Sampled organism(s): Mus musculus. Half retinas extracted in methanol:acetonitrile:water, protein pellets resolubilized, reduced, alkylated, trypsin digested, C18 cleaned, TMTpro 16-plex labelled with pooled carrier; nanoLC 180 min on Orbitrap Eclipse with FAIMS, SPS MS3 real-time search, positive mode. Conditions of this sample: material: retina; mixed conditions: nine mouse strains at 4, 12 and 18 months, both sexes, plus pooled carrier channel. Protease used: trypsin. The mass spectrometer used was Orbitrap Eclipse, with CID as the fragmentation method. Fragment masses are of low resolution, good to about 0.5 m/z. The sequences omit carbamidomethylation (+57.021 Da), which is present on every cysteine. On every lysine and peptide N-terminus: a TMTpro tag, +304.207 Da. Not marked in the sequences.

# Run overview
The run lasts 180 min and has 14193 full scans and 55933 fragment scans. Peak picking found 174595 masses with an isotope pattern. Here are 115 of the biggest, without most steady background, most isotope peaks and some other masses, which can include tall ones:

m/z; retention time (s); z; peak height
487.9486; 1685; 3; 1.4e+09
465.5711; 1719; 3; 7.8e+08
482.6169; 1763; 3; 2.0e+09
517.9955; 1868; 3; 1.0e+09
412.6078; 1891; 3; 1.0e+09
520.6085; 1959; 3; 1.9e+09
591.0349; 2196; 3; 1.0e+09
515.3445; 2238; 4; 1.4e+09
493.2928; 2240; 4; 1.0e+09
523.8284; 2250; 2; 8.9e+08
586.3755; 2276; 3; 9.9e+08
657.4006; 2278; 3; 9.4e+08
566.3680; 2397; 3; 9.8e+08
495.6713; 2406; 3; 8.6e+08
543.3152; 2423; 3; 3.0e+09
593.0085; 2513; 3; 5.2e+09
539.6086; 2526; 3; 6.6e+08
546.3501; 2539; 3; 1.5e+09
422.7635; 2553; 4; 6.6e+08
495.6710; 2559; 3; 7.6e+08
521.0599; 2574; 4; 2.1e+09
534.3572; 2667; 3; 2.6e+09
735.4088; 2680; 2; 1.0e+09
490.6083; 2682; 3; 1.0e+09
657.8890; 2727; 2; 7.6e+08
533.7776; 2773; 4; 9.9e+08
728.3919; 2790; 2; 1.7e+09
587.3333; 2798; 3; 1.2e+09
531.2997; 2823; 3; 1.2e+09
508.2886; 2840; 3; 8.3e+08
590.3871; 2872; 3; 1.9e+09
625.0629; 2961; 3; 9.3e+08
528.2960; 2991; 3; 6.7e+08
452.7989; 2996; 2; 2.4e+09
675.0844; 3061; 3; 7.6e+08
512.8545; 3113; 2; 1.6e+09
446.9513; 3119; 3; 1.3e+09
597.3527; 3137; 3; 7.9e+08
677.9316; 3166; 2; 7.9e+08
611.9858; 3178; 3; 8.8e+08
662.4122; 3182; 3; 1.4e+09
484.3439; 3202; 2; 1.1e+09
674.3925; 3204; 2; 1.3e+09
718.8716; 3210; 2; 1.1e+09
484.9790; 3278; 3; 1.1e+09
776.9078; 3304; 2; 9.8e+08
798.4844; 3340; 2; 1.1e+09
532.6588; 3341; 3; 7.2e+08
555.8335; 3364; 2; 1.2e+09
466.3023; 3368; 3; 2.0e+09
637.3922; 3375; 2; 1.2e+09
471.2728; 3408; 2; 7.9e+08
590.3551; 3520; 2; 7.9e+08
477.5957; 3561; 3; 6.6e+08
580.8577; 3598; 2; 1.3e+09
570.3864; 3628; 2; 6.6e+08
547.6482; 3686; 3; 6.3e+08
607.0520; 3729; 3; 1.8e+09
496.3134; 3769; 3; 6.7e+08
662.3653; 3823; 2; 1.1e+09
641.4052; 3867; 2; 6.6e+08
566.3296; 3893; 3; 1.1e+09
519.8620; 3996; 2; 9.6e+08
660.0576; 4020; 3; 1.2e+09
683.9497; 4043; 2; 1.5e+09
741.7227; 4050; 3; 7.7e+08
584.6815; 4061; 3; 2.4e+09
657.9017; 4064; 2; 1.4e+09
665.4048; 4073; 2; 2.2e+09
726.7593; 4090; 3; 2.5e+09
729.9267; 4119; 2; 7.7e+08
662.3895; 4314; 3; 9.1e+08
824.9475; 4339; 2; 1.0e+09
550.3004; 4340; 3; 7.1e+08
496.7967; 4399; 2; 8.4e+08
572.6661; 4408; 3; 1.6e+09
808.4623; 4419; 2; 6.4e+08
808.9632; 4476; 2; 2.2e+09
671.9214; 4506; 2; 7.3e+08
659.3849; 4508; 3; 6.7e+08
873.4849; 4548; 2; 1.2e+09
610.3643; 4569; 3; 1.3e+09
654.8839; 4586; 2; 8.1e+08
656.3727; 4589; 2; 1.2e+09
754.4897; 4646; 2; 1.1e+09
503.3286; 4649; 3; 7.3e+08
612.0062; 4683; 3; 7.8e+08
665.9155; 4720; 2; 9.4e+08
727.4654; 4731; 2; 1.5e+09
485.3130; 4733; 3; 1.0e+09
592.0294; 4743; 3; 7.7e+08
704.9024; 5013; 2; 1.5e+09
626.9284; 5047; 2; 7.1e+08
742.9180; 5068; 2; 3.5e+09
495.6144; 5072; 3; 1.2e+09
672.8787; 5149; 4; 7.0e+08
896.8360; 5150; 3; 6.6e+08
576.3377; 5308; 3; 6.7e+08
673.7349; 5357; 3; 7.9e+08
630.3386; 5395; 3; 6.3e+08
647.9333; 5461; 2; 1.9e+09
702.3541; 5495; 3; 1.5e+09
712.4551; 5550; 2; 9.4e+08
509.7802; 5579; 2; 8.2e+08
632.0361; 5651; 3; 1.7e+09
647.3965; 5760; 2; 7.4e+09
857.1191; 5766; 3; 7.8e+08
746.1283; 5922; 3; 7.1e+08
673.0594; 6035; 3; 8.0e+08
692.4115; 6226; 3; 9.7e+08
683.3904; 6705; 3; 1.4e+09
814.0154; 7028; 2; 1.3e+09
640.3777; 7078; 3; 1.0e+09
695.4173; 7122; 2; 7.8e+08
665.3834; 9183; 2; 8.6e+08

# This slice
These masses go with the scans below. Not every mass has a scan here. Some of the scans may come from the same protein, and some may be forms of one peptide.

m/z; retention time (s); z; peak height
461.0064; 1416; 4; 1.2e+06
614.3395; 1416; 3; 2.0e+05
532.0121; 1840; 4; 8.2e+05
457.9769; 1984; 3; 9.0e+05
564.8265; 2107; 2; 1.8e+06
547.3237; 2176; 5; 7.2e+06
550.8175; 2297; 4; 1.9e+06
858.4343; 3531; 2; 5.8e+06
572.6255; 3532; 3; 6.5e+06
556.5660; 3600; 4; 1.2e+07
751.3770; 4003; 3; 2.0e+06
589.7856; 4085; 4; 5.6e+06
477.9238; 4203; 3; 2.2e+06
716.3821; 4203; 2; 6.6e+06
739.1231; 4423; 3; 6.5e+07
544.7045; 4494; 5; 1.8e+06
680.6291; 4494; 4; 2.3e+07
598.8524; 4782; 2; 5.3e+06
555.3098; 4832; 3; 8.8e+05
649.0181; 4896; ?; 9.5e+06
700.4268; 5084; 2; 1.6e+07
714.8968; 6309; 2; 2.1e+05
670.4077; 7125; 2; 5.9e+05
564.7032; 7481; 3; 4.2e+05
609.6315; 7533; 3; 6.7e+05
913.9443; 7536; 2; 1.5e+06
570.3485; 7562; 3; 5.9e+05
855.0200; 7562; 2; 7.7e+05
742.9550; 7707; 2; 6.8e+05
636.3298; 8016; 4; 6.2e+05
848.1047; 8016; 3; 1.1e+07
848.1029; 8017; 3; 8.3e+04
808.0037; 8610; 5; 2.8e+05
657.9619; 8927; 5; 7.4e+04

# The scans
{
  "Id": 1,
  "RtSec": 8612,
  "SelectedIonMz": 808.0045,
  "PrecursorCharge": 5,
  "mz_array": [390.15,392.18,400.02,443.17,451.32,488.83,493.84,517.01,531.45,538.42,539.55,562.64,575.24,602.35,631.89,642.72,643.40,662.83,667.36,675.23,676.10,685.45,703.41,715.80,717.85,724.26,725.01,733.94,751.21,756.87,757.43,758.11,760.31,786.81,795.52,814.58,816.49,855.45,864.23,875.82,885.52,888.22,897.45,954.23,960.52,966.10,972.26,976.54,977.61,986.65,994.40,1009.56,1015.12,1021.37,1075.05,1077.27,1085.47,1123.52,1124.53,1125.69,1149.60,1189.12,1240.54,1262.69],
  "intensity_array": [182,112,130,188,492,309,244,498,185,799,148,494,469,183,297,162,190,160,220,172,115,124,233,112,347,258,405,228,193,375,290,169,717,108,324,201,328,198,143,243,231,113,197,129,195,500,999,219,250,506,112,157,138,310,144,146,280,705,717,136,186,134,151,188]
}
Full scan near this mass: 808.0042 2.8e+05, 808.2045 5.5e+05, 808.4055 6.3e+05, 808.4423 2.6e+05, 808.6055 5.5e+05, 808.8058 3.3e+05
Ions assigned:
* 451.32 = y1 +K
* 538.42 = y2 +S
* 667.36 = y3 +E
* 814.58 = y4 +F
* 795.52 = y11 2+
* 1085.47 = y16 2+
* 1262.69 = y20 2+
* 392.18 = b1 +S
* 602.35 = b3 +PL
* 703.41 = b4 +T
* 816.49 = b5 +I
* 976.54 = b6 +C
* 1123.52 = b7 +F
* 685.45 = b4-H2O
* 539.55 = y2 M+1
ID: SPLTICFPEYPGSNTYEDAAAYIQTQFESK
How sure: 0.99

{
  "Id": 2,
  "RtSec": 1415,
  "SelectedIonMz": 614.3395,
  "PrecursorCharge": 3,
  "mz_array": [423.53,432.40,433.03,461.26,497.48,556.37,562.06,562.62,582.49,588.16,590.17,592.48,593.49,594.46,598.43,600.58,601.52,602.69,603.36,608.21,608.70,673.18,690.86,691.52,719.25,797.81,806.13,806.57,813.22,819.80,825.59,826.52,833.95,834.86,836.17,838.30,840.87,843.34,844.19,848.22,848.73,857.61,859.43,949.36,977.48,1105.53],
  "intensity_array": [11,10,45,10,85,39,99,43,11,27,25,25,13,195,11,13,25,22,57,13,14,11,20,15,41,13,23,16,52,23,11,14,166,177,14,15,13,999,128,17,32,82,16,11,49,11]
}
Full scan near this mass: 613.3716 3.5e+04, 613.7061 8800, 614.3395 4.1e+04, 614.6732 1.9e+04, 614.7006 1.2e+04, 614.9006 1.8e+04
Ions assigned:
* 433.03 = y4 2+
* 497.48 = y5 2+ +E
* 719.25 = b3 +ERE
* 977.48 = b5 +EE
* 833.95 = b8 2+ +EQK
* 556.37 = b8 3+
* 562.06 = y6 2+ or a2
ID: EREEEEQKR
How sure: 0.95

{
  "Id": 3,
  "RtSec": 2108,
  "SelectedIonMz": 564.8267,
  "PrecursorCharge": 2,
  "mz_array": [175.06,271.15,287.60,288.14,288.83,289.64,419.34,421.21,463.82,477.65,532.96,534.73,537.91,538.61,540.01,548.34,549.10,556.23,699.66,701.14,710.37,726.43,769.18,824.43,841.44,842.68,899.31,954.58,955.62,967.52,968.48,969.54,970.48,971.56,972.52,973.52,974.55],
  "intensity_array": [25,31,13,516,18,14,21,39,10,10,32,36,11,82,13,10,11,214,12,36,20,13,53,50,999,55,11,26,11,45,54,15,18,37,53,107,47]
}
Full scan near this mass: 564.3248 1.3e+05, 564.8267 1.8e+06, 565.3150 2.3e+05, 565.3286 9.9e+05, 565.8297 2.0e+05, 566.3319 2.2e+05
Ions assigned:
* 175.06 = y1 +R
* 288.14 = y2 +L
* 419.34 = b1 +N
* 726.43 = b4 +HGL
* 841.44 = b5 +D
* 421.21 = b5 2+
* 954.58 = b6 +L
* 271.15 = y2-NH3
* 824.43 = b5-NH3
* 955.62 = b6 M+1
ID: NHGLDLR
How sure: 0.95

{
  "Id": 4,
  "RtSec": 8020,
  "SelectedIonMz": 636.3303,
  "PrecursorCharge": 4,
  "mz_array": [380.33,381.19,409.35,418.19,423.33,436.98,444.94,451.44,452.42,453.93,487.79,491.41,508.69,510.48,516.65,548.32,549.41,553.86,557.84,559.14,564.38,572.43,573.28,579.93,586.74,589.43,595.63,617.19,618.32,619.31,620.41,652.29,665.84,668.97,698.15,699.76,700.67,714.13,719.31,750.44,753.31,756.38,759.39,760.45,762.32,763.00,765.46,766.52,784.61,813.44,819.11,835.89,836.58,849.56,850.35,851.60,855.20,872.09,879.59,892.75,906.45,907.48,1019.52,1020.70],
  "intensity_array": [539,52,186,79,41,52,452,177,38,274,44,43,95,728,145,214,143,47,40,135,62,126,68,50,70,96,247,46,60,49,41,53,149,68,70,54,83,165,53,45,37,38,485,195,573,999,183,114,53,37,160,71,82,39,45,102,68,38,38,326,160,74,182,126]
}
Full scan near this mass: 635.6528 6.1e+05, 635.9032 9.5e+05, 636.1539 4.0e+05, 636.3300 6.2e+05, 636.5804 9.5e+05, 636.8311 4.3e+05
Ions assigned:
* 759.39 = y6
* 380.33 = y6 2+
* 819.11 = y13 2+
* 491.41 = b2 +GE
* 906.45 = b6
* 453.93 = b6 2+
* 892.75 = b13 2+
* 510.48 = y8 2+ or b7 2+
* 714.13 = y11 2+ or b10 2+
* 762.32 = y12 2+ or b11 2+
* 1019.52 = y8 or b7
* 760.45 = y6 M+1
* 907.48 = b6 M+1
ID: GEEQSAIPYFPFIPDQPFR
How sure: 0.99

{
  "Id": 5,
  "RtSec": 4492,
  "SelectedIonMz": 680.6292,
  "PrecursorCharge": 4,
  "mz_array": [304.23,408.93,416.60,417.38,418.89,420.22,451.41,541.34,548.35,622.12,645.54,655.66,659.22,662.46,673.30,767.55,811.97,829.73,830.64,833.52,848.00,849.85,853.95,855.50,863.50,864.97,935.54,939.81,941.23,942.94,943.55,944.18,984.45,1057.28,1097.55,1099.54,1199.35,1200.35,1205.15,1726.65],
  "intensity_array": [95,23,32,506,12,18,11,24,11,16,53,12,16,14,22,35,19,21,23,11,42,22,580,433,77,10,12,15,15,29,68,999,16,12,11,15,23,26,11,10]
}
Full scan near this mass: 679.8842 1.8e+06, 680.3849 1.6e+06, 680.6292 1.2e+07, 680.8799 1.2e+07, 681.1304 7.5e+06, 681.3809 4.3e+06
Ions assigned:
* 304.23 = y2 2+ +KR
* 417.38 = y4 2+ +PE
* 767.55 = y13 3+
* 420.22 = b1 +D
* 984.45 = b5
* 1097.55 = b6 +L
* 944.18 = b10 2+
ID: DFCEQLLEKDPEKR
How sure: 0.90

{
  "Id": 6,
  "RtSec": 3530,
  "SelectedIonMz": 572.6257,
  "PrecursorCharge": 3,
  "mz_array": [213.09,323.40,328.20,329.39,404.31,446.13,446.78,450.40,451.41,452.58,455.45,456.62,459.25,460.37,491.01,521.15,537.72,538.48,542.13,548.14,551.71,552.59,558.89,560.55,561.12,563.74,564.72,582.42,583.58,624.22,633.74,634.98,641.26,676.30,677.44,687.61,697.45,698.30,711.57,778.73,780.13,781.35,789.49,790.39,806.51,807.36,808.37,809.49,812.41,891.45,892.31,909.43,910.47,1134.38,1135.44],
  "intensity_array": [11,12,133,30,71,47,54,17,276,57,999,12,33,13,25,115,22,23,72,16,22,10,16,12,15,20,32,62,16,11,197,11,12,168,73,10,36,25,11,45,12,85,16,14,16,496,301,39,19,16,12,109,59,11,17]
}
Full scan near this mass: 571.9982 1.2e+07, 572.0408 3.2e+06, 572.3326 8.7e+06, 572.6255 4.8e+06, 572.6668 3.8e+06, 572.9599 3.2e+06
Ions assigned:
* 451.41 = y1 +K
* 582.42 = y2 +M
* 697.45 = y3 +D
* 909.43 = y5 +PD
* 455.45 = y5 2+
* 521.15 = y6 2+ +M
* 676.30 = b4
* 807.36 = b5 +M
* 404.31 = b5 2+
* 633.74 = b9 2+
* 452.58 = y1 M+1
* 583.58 = y2 M+1
* 677.44 = b4 M+1
* 808.37 = b5 M+1
* 910.47 = y5 M+1
ID: ADGQMPDDMK
How sure: 0.99

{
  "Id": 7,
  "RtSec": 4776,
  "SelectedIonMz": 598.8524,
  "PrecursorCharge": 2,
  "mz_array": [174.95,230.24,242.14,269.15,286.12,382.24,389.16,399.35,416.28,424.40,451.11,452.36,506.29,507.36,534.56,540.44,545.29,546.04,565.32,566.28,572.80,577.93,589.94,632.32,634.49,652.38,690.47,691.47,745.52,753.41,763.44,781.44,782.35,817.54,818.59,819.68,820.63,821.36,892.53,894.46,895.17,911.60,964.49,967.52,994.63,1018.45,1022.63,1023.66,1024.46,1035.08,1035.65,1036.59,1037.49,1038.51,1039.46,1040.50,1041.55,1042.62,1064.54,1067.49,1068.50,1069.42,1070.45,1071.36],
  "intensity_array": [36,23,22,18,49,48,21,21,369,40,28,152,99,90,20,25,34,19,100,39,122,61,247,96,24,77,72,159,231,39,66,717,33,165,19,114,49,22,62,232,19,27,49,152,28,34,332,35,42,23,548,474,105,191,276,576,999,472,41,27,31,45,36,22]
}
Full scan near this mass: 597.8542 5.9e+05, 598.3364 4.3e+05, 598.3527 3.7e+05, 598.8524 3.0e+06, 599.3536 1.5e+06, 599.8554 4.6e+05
Ions assigned:
* 416.28 = y3 +LQR
* 545.29 = y4 +E
* 632.32 = y5 +S
* 745.52 = y6 +L
* 452.36 = b1 +F
* 565.32 = b2 +L
* 652.38 = b3 +S
* 781.44 = b4 +E
* 894.46 = b5 +L
* 1022.63 = b6 +Q
* 286.12 = y2-NH3
* 634.49 = b3-H2O
* 763.44 = b4-H2O
* 424.40 = a1
* 753.41 = a4
* 994.63 = a6
* 589.94 = precursor-H2O 2+
* 566.28 = b2 M+1
* 782.35 = b4 M+1
* 1023.66 = b6 M+1
ID: FLSELQR
How sure: 0.99

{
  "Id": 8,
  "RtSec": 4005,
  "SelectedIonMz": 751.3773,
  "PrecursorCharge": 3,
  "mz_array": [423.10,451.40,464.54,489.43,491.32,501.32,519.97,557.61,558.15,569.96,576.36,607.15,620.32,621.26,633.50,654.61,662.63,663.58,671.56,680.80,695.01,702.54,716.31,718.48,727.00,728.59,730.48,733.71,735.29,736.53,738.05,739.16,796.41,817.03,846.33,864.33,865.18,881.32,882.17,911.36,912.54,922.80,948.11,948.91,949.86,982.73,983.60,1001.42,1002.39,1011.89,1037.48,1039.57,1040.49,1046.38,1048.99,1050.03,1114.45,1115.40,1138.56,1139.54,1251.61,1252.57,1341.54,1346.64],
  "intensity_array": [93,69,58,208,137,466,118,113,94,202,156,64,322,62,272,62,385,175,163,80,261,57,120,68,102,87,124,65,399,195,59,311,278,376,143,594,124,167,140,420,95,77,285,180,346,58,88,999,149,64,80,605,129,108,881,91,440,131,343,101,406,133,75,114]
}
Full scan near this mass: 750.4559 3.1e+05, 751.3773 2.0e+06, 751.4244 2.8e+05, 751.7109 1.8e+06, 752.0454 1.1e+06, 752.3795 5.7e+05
Ions assigned:
* 491.32 = y4
* 620.32 = y5 +E
* 735.29 = y6 +D
* 864.33 = y7 +E
* 1001.42 = y8 +H
* 501.32 = y8 2+
* 1114.45 = y9 +L
* 557.61 = y9 2+
* 607.15 = y10 2+ +V
* 1341.54 = y11 +Q
* 671.56 = y11 2+
* 489.43 = b2 +AL
* 576.36 = b3 +S
* 633.50 = b4 +G
* 796.41 = b5 +Y
* 911.36 = b6 +D
* 1138.56 = b8 +QV
* 569.96 = b8 2+
* 1251.61 = b9 +L
* 695.01 = b10 2+ +H
* 817.03 = b12 2+ +ED
* 881.32 = b13 2+ +E
* 982.73 = b15 2+ +TT
* 846.33 = y7-H2O
* 1039.57 = b16 2+ or b7
* 621.26 = y5 M+1
* 865.18 = y7 M+1
* 912.54 = b6 M+1
* 1002.39 = y8 M+1
* 1115.40 = y9 M+1
* 1139.54 = b8 M+1
* 1252.57 = b9 M+1
ID: ALSGYDQVLHEDETTNR
How sure: 0.99

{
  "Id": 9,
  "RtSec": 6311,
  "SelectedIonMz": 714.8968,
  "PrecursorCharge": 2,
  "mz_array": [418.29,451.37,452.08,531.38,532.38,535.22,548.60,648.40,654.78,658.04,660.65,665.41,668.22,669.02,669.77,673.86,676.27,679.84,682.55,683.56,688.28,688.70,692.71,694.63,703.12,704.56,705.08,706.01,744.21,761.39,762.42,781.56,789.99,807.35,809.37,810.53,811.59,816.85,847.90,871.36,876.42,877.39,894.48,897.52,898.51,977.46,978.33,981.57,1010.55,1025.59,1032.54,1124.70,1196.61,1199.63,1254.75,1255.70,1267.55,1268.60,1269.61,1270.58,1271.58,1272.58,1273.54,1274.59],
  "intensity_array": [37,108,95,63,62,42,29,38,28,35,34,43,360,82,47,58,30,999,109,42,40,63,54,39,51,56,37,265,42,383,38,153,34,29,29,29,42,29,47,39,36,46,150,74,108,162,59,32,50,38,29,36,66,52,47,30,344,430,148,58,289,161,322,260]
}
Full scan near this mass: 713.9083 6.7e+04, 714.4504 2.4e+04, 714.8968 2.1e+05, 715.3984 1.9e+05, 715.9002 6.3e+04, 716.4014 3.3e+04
Ions assigned:
* 648.40 = y5
* 761.39 = y6 +L
* 977.46 = y8 +TD
* 452.08 = b1 +F
* 668.22 = b3 +TD
* 781.56 = b4 +L
* 894.48 = b5 +I
* 981.57 = b6 +S
* 1254.75 = b8 +CI
* 706.01 = precursor-H2O 2+
* 669.02 = b3 M+1
* 762.42 = y6 M+1
* 978.33 = y8 M+1
* 1255.70 = b8 M+1
ID: FTDLISCIR
How sure: 0.99

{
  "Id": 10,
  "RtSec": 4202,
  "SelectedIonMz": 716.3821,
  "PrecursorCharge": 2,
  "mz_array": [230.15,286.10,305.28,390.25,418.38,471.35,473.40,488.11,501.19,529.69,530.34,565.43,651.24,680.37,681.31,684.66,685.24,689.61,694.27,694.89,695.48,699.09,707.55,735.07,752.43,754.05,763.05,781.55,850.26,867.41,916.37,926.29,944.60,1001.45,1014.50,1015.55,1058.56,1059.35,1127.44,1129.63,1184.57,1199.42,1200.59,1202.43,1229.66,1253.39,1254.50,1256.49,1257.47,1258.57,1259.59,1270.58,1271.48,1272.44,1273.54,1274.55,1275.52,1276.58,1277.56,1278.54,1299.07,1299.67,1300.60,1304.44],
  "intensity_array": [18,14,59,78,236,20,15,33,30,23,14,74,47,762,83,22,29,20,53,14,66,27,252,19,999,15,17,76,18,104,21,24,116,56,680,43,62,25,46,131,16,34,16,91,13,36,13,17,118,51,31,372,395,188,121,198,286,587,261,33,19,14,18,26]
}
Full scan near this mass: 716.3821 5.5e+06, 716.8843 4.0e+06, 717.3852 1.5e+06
Ions assigned:
* 651.24 = y6
* 752.43 = y7 +T
* 867.41 = y8 +D
* 1014.50 = y9 +F
* 418.38 = b1 +I
* 565.43 = b2 +F
* 680.37 = b3 +D
* 781.55 = b4 +T
* 944.60 = b5 +Y
* 1001.45 = b6 +G
* 1058.56 = b7 +G
* 1129.63 = b8 +A
* 390.25 = a1
* 707.55 = precursor-H2O 2+
* 681.31 = b3 M+1
* 1015.55 = y9 M+1
ID: IFDTYGGAQR
How sure: 0.99

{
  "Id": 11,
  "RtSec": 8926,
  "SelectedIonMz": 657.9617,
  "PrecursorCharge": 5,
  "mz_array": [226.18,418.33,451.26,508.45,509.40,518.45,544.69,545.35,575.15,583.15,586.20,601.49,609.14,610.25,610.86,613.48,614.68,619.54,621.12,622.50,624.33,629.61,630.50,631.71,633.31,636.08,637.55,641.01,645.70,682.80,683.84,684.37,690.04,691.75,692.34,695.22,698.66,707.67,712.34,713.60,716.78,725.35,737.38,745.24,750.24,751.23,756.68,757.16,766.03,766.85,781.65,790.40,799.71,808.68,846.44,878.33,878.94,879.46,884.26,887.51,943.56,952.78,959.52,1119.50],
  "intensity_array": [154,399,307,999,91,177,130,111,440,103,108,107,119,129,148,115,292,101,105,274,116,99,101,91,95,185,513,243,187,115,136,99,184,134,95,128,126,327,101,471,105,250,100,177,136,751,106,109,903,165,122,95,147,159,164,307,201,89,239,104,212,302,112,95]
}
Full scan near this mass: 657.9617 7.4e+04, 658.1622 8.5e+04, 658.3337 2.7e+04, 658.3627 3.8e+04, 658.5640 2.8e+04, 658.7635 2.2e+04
Ions assigned:
* 451.26 = y1 +K
* 508.45 = y2 +G
* 637.55 = y3 +E
* 518.45 = y7 2+
* 575.15 = y8 2+ +I
* 878.33 = y13 2+
* 418.33 = b1 +I
* 614.68 = b3 +PV
* 959.52 = b6 +TDE
* 766.03 = b11 2+
* 952.78 = b14 2+ +PYI
* 509.40 = y2 M+1
ID: IPVTDEEQTNVPYIYAIGDILEGK
How sure: 0.99

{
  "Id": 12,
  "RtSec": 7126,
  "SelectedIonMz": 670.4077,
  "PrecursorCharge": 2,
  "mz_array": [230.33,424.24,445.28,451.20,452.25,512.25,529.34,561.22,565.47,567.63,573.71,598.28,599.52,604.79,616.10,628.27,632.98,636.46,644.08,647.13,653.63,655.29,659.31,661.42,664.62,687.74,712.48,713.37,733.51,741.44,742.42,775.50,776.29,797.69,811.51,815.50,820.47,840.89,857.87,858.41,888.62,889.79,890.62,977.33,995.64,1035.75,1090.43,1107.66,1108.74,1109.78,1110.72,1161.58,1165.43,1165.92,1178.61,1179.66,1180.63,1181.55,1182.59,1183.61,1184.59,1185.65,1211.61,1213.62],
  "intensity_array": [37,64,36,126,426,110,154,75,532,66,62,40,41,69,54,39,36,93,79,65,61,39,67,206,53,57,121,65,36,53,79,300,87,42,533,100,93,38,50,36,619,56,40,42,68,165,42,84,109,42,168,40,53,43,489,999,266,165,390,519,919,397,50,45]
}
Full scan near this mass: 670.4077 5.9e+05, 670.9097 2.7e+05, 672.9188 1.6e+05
Ions assigned:
* 529.34 = y5
* 775.50 = y7 +VF
* 888.62 = y8 +L
* 452.25 = b1 +F
* 565.47 = b2 +L
* 664.62 = b3 +V
* 811.51 = b4 +F
* 995.64 = b6 +PS
* 1108.74 = b7 +L
* 512.25 = y5-NH3
* 659.31 = y6-NH3
* 424.24 = a1
* 636.46 = a3
* 661.42 = precursor-H2O 2+
* 889.79 = y8 M+1
* 1109.78 = b7 M+1
ID: FLVFPSLGR
How sure: 0.99

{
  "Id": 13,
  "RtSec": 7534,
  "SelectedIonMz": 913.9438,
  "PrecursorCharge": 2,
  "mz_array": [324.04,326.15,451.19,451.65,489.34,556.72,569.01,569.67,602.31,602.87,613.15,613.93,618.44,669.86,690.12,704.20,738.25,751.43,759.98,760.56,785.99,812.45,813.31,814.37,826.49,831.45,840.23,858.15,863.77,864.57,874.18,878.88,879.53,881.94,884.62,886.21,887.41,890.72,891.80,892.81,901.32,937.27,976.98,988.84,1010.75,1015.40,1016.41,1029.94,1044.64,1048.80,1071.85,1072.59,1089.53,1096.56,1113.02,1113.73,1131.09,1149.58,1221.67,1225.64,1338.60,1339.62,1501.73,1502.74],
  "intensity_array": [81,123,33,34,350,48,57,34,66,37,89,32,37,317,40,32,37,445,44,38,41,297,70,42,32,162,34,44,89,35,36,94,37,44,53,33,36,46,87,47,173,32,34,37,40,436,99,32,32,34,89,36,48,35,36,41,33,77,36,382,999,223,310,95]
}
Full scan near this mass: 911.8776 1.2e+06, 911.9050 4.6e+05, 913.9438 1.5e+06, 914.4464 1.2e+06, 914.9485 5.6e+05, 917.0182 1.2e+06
Ions assigned:
* 326.15 = y2 +CF
* 489.34 = y3 +Y
* 602.31 = y4 +I
* 812.45 = y6 +PI
* 1089.53 = y8 +YN
* 738.25 = b4
* 901.32 = b5 +Y
* 1015.40 = b6 +N
* 1225.64 = b8 +PI
* 1338.60 = b9 +I
* 1501.73 = b10 +Y
* 1072.59 = y8-NH3
* 451.19 = a2
* 813.31 = y6 M+1
* 1016.41 = b6 M+1
* 1339.62 = b9 M+1
* 1502.74 = b10 M+1
ID: SSCVYNPIIYCF
How sure: 0.99

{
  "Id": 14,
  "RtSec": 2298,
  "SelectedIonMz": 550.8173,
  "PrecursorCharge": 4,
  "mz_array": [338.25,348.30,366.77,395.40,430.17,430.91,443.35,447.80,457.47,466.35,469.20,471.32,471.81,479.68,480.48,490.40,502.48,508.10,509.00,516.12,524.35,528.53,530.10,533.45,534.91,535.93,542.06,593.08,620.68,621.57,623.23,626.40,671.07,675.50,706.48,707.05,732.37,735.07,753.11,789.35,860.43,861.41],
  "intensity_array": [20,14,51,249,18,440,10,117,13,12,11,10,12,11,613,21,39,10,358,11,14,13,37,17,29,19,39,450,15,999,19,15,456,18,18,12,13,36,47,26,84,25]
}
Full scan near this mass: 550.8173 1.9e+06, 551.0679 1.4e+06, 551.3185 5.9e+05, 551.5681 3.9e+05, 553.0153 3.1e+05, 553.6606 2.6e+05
Ions assigned:
* 593.08 = y8 2+
* 671.07 = y10 2+ +VG
* 447.80 = y10 3+
* 735.07 = y12 2+ +GA
* 490.40 = y12 3+
* 789.35 = b8
* 395.40 = b8 2+
* 860.43 = b9 +A
* 430.91 = b9 2+
* 480.48 = b10 2+ +V
* 509.00 = b11 2+ +G
* 621.57 = y9 2+ or b13 2+
* 861.41 = b9 M+1
ID: AGAGGGGGAVGPQPSAKPR
How sure: 0.90

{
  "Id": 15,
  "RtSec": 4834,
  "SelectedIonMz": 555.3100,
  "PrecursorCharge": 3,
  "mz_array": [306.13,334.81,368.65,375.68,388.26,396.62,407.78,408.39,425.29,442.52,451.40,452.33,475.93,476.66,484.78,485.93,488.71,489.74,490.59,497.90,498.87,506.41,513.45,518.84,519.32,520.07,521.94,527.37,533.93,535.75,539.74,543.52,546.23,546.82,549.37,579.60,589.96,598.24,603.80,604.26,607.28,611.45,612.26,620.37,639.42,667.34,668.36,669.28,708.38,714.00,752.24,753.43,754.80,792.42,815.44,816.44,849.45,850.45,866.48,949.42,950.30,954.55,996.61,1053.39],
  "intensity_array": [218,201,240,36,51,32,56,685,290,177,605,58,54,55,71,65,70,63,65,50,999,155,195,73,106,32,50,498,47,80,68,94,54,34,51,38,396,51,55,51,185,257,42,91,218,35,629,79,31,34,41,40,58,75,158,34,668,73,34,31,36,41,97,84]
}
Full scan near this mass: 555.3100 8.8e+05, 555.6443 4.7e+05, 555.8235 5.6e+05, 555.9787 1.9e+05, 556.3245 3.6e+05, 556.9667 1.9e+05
Ions assigned:
* 451.40 = y1 +K
* 611.45 = y2 +C
* 306.13 = y2 2+
* 668.36 = y3 +G
* 334.81 = y3 2+
* 815.44 = y4 +F
* 408.39 = y4 2+
* 513.45 = y6 2+ +PL
* 639.42 = b3 +GNY
* 368.65 = b4 2+ +P
* 849.45 = b5 +L
* 425.29 = b5 2+
* 996.61 = b6 +F
* 498.87 = b6 2+
* 527.37 = b7 2+ +G
* 607.28 = b8 2+ +C
* 452.33 = y1 M+1
* 612.26 = y2 M+1
* 669.28 = y3 M+1
* 816.44 = y4 M+1
* 850.45 = b5 M+1
ID: GNYPLFGCK
How sure: 0.99

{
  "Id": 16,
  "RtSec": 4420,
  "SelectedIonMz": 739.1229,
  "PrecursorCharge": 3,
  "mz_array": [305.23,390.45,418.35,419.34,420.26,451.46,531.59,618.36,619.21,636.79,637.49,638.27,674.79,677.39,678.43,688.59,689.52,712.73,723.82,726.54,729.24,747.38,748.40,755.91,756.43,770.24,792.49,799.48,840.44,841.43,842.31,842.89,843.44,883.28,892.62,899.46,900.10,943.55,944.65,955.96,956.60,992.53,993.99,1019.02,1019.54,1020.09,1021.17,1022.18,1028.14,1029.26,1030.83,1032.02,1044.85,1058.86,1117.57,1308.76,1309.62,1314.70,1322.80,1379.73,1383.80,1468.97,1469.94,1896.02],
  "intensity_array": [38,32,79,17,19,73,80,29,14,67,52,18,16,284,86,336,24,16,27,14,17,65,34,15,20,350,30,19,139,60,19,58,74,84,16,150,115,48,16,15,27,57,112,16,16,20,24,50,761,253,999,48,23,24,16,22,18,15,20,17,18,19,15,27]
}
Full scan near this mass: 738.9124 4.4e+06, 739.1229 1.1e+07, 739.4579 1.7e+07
Ions assigned:
* 451.46 = y1 +K
* 677.39 = y3 +PE
* 840.44 = y4 +Y
* 636.79 = y5 2+ +K
* 1468.97 = y7 +PV
* 843.44 = y9 2+ +SE
* 899.46 = y10 2+ +I
* 418.35 = b1 +I
* 531.59 = b2 +I
* 618.36 = b3 +S
* 747.38 = b4 +E
* 943.55 = b6 +PV
* 688.59 = b7 2+ +K
* 770.24 = b8 2+ +Y
* 883.28 = b10 2+ +PE
* 390.45 = a1
* 419.34 = b1 M+1
* 619.21 = b3 M+1
* 678.43 = y3 M+1
* 748.40 = b4 M+1
* 841.43 = y4 M+1
* 944.65 = b6 M+1
* 1469.94 = y7 M+1
ID: IISEPVKYPEK
How sure: 0.99

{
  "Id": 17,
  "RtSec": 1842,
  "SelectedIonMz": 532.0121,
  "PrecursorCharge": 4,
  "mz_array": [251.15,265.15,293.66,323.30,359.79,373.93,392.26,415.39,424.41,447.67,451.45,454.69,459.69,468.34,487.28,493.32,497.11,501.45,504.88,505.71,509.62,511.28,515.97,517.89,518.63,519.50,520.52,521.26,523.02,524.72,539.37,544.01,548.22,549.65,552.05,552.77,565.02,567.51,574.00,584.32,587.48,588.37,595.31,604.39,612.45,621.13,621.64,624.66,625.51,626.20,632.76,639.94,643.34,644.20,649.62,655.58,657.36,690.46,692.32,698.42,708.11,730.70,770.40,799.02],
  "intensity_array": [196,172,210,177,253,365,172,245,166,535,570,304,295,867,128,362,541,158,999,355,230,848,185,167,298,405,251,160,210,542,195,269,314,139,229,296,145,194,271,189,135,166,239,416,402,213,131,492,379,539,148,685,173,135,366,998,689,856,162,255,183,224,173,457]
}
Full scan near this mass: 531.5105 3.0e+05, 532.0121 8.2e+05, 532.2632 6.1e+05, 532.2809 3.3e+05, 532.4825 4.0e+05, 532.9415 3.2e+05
Ions assigned:
* 451.45 = y1 +K
* 588.37 = y2 +H
* 604.39 = y7 2+
* 639.94 = y8 2+ +A
* 690.46 = y9 2+ +T
* 770.40 = y10 2+ +C
* 799.02 = y11 2+ +G
* 392.26 = b1 +S
* 265.15 = b2 2+ +H
* 293.66 = b3 2+ +G
* 373.93 = b4 2+ +C
* 424.41 = b5 2+ +T
* 459.69 = b6 2+ +A
* 524.72 = b7 2+ +E
* 552.77 = b8 2+ +G
* 511.28 = y5 2+ or b2-H2O
ID: SHGCTAEGLCCHK
How sure: 0.99

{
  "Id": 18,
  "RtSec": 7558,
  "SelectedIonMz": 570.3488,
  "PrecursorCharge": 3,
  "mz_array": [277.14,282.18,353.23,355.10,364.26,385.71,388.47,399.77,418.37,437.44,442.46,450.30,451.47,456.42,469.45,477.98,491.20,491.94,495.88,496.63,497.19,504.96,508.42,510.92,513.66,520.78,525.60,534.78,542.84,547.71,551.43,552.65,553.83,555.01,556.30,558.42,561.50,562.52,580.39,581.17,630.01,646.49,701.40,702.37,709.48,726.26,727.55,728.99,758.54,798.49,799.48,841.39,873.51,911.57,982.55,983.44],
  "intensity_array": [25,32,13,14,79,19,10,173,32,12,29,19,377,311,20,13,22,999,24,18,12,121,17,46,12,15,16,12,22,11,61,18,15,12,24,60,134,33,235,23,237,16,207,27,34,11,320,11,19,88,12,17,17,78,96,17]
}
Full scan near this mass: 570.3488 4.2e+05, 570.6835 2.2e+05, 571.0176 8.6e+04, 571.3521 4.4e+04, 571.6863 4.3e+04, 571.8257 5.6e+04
Ions assigned:
* 451.47 = y1 +K
* 580.39 = y2 +E
* 727.55 = y3 +F
* 364.26 = y3 2+
* 504.96 = y6 2+ +PLA
* 418.37 = b1 +L
* 701.40 = b3 +PW
* 982.55 = b6 +PLA
* 491.94 = b6 2+
* 630.01 = b8 2+ +FE
* 709.48 = y3-H2O
* 495.88 = y6-H2O 2+
* 399.77 = y4 2+ or b4 2+
* 456.42 = y5 2+ or b5 2+
* 798.49 = y4 or b4
* 702.37 = b3 M+1
* 983.44 = b6 M+1
ID: LPWPLAFEK
How sure: 0.99

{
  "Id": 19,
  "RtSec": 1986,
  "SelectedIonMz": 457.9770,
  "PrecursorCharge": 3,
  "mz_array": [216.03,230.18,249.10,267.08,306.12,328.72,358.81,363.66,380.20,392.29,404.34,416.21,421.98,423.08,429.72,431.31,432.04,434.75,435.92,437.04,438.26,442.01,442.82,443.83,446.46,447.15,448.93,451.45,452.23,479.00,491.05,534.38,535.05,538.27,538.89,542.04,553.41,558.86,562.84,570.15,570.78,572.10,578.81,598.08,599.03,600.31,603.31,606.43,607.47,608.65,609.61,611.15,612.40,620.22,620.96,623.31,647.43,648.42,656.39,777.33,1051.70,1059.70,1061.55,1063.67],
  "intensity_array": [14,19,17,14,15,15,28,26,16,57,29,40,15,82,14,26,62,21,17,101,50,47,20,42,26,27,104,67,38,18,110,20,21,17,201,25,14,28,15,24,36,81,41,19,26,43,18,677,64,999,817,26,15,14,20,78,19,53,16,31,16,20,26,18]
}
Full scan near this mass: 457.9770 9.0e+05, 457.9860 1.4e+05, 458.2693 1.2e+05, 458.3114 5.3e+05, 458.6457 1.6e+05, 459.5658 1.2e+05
Ions assigned: no assignments
ID: unassigned

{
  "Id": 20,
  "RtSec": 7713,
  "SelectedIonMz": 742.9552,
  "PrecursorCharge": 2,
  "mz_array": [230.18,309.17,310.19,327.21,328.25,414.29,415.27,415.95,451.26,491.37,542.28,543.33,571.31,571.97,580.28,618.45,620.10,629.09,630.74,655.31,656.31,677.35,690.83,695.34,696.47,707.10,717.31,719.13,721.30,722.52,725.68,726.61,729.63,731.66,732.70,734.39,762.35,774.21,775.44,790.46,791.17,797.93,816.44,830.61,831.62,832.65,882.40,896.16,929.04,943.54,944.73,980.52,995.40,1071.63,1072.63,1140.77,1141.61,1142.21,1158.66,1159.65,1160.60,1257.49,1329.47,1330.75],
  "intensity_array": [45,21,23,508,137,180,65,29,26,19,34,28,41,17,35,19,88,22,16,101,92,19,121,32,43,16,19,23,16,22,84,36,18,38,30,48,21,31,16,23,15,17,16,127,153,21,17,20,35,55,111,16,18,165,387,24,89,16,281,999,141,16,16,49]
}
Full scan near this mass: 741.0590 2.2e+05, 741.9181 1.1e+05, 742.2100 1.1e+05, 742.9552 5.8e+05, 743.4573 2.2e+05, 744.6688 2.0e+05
Ions assigned:
* 230.18 = y2 +PN
* 327.21 = y3 +P
* 414.29 = y4 +S
* 542.28 = y5 +Q
* 655.31 = y6 +L
* 731.66 = b4
* 830.61 = b5 +V
* 943.54 = b6 +L
* 1071.63 = b7 +Q
* 1158.66 = b8 +S
* 309.17 = y3-H2O
* 310.19 = y3-NH3
* 1140.77 = b8-H2O
* 1141.61 = b8-NH3
* 415.27 = y4 M+1
ID: SLLLVLQSPPN
How sure: 0.99

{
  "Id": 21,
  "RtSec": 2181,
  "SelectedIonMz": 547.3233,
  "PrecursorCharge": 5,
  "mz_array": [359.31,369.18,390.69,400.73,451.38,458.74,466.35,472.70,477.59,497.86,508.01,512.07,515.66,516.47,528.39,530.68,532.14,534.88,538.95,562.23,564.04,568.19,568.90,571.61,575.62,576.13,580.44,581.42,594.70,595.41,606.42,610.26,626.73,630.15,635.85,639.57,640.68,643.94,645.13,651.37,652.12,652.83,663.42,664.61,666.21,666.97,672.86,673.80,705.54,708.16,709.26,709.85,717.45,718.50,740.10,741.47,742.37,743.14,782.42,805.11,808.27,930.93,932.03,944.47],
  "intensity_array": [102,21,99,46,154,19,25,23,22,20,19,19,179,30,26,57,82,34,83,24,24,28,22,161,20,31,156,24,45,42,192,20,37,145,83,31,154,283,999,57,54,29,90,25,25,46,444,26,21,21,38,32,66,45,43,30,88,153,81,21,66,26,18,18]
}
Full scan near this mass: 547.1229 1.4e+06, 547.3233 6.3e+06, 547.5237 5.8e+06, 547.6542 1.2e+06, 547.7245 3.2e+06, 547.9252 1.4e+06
Ions assigned:
* 451.38 = y1 +K
* 580.44 = y2 +E
* 717.45 = y3 +H
* 359.31 = y3 2+
* 515.66 = y6 2+ +NAQ
* 782.42 = y11 2+
* 606.42 = b8 3+
* 630.15 = b9 3+ +A
* 672.86 = b10 3+ +Q
* 581.42 = y2 M+1
ID: KKPYDSANAQHEK
How sure: 0.90

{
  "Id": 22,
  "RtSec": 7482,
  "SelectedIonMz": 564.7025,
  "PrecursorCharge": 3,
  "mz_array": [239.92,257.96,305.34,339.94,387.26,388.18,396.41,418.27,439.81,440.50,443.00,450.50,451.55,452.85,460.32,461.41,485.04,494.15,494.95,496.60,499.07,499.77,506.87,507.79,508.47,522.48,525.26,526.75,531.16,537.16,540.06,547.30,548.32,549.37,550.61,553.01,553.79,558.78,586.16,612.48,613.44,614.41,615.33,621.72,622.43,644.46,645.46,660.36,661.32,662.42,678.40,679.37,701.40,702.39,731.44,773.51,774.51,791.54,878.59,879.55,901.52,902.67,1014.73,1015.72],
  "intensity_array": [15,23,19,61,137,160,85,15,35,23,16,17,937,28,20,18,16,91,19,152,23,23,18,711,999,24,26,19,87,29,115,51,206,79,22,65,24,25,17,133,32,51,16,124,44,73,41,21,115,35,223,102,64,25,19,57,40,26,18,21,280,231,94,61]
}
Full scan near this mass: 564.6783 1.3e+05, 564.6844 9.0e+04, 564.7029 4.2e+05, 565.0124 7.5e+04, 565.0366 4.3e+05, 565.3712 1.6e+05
Ions assigned:
* 678.40 = y3 +LNK
* 791.54 = y4 +I
* 396.41 = y4 2+
* 531.16 = b2 +LL
* 644.46 = b3 +L
* 773.51 = b4 +E
* 387.26 = b4 2+
* 901.52 = b5 +Q
* 451.55 = b5 2+
* 1014.73 = b6 +I
* 507.79 = b6 2+
* 621.72 = b8 2+ +LN
* 547.30 = y2-H2O
* 548.32 = y2-NH3
* 660.36 = y3-H2O
* 661.32 = y3-NH3
* 612.48 = b8-H2O 2+
* 549.37 = y2-NH3 M+1
* 662.42 = y3-NH3 M+1
* 679.37 = y3 M+1
* 1015.72 = b6 M+1
ID: LLLEQILNK
How sure: 0.99

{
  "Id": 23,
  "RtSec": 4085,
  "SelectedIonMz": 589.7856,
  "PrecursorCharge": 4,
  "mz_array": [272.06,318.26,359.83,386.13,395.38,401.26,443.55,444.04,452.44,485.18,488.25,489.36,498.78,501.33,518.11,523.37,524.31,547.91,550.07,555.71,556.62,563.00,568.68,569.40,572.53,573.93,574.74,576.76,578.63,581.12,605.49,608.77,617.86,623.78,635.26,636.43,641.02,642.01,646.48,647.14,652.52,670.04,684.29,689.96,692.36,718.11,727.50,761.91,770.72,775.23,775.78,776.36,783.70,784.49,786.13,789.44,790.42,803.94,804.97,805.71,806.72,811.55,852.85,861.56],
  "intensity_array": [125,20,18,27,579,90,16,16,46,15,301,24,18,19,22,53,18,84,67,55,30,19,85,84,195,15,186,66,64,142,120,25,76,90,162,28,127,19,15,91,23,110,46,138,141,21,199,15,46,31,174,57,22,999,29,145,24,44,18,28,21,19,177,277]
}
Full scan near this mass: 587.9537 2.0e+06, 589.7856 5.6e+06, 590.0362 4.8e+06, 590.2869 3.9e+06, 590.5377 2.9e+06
Ions assigned:
* 272.06 = y2 +PR
* 401.26 = y3 +E
* 488.25 = y4 +S
* 635.26 = y5 +F
* 318.26 = y5 2+
* 692.36 = y6 +G
* 789.44 = y7 +P
* 395.38 = y7 2+
* 452.44 = y8 2+ +N
* 574.74 = y10 2+ +ED
* 547.91 = b6 2+
* 670.04 = b8 2+ +DE
* 727.50 = b9 2+ +D
* 784.49 = b10 2+ +N
* 861.56 = b12 2+ +PG
* 605.49 = b7 2+ or b2
* 489.36 = y4 M+1
* 636.43 = y5 M+1
* 790.42 = y7 M+1
ID: YHIYNVDEDNPGFSEPR
How sure: 0.99

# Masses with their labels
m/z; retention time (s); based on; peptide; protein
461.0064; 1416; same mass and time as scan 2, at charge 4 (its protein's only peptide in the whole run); EREEEEQKR; Zrsr2 (rests on one peptide)
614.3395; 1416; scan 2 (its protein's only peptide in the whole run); EREEEEQKR; Zrsr2 (rests on one peptide)
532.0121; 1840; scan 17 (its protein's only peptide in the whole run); SHGCTAEGLCCHK; Insr (rests on one peptide)
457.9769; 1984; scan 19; unknown; -
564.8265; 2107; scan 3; NHGLDLR; Opn1sw
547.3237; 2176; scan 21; KKPYDSANAQHEK; Elmod2
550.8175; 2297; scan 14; AGAGGGGGAVGPQPSAKPR; Cenpv
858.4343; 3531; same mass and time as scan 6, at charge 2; ADGQMPDDMK; Grk1
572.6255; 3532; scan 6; ADGQMPDDMK; Grk1
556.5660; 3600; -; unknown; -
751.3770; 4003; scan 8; ALSGYDQVLHEDETTNR; Gnao1
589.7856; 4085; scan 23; YHIYNVDEDNPGFSEPR; Grk1
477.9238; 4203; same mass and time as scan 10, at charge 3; IFDTYGGAQR; Elmod2
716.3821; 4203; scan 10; IFDTYGGAQR; Elmod2
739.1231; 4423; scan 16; IISEPVKYPEK; Grk1
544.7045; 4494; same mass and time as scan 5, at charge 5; DFCEQLLEKDPEKR; Grk1
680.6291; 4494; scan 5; DFCEQLLEKDPEKR; Grk1
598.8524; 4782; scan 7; FLSELQR; Macf1 (or a close relative)
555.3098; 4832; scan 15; GNYPLFGCK; Rnmt
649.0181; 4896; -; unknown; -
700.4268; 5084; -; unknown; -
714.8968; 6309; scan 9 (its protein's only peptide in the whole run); FTDLISCIR; Srgap1 (rests on one peptide)
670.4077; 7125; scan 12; FLVFPSLGR; Vrk3
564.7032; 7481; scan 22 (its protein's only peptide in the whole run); LLLEQILNK; Orc5 (rests on one peptide)
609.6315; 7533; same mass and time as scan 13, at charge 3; SSCVYNPIIYCF; Opn1sw
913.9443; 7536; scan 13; SSCVYNPIIYCF; Opn1sw
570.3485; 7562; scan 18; LPWPLAFEK; Dpp3
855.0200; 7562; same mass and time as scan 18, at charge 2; LPWPLAFEK; Dpp3
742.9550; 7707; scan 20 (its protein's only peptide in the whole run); SLLLVLQSPPN; Man2c1 (rests on one peptide)
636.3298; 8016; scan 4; GEEQSAIPYFPFIPDQPFR; Lgalsl
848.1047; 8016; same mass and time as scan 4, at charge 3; GEEQSAIPYFPFIPDQPFR; Lgalsl
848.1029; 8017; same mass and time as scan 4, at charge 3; GEEQSAIPYFPFIPDQPFR; Lgalsl
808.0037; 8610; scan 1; SPLTICFPEYPGSNTYEDAAAYIQTQFESK; Gnao1
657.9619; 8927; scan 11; IPVTDEEQTNVPYIYAIGDILEGK; Txnrd1

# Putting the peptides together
- Scans 1 and 8: 2 peptides of Guanine nucleotide-binding protein G(o) subunit alpha (Gnao1, P18872). These scans cover residues 227-243 and 282-311 of its 354 residues.
- Scans 3 and 13: 2 peptides of Short-wave-sensitive opsin 1 (Opn1sw, P51491). These scans cover residues 275-281 and 292-303 of its 346 residues.
- Scans 5, 6, 16 and 23: 4 peptides of Rhodopsin kinase GRK1 (Grk1, Q9WVL4). These scans cover residues 277-293, 408-418, 425-438 and 536-545 of its 564 residues.
- Scans 10 and 21: 2 peptides of ELMO domain-containing protein 2 (Elmod2, Q8BGF6). These scans cover residues 34-43 and 117-129 of its 293 residues.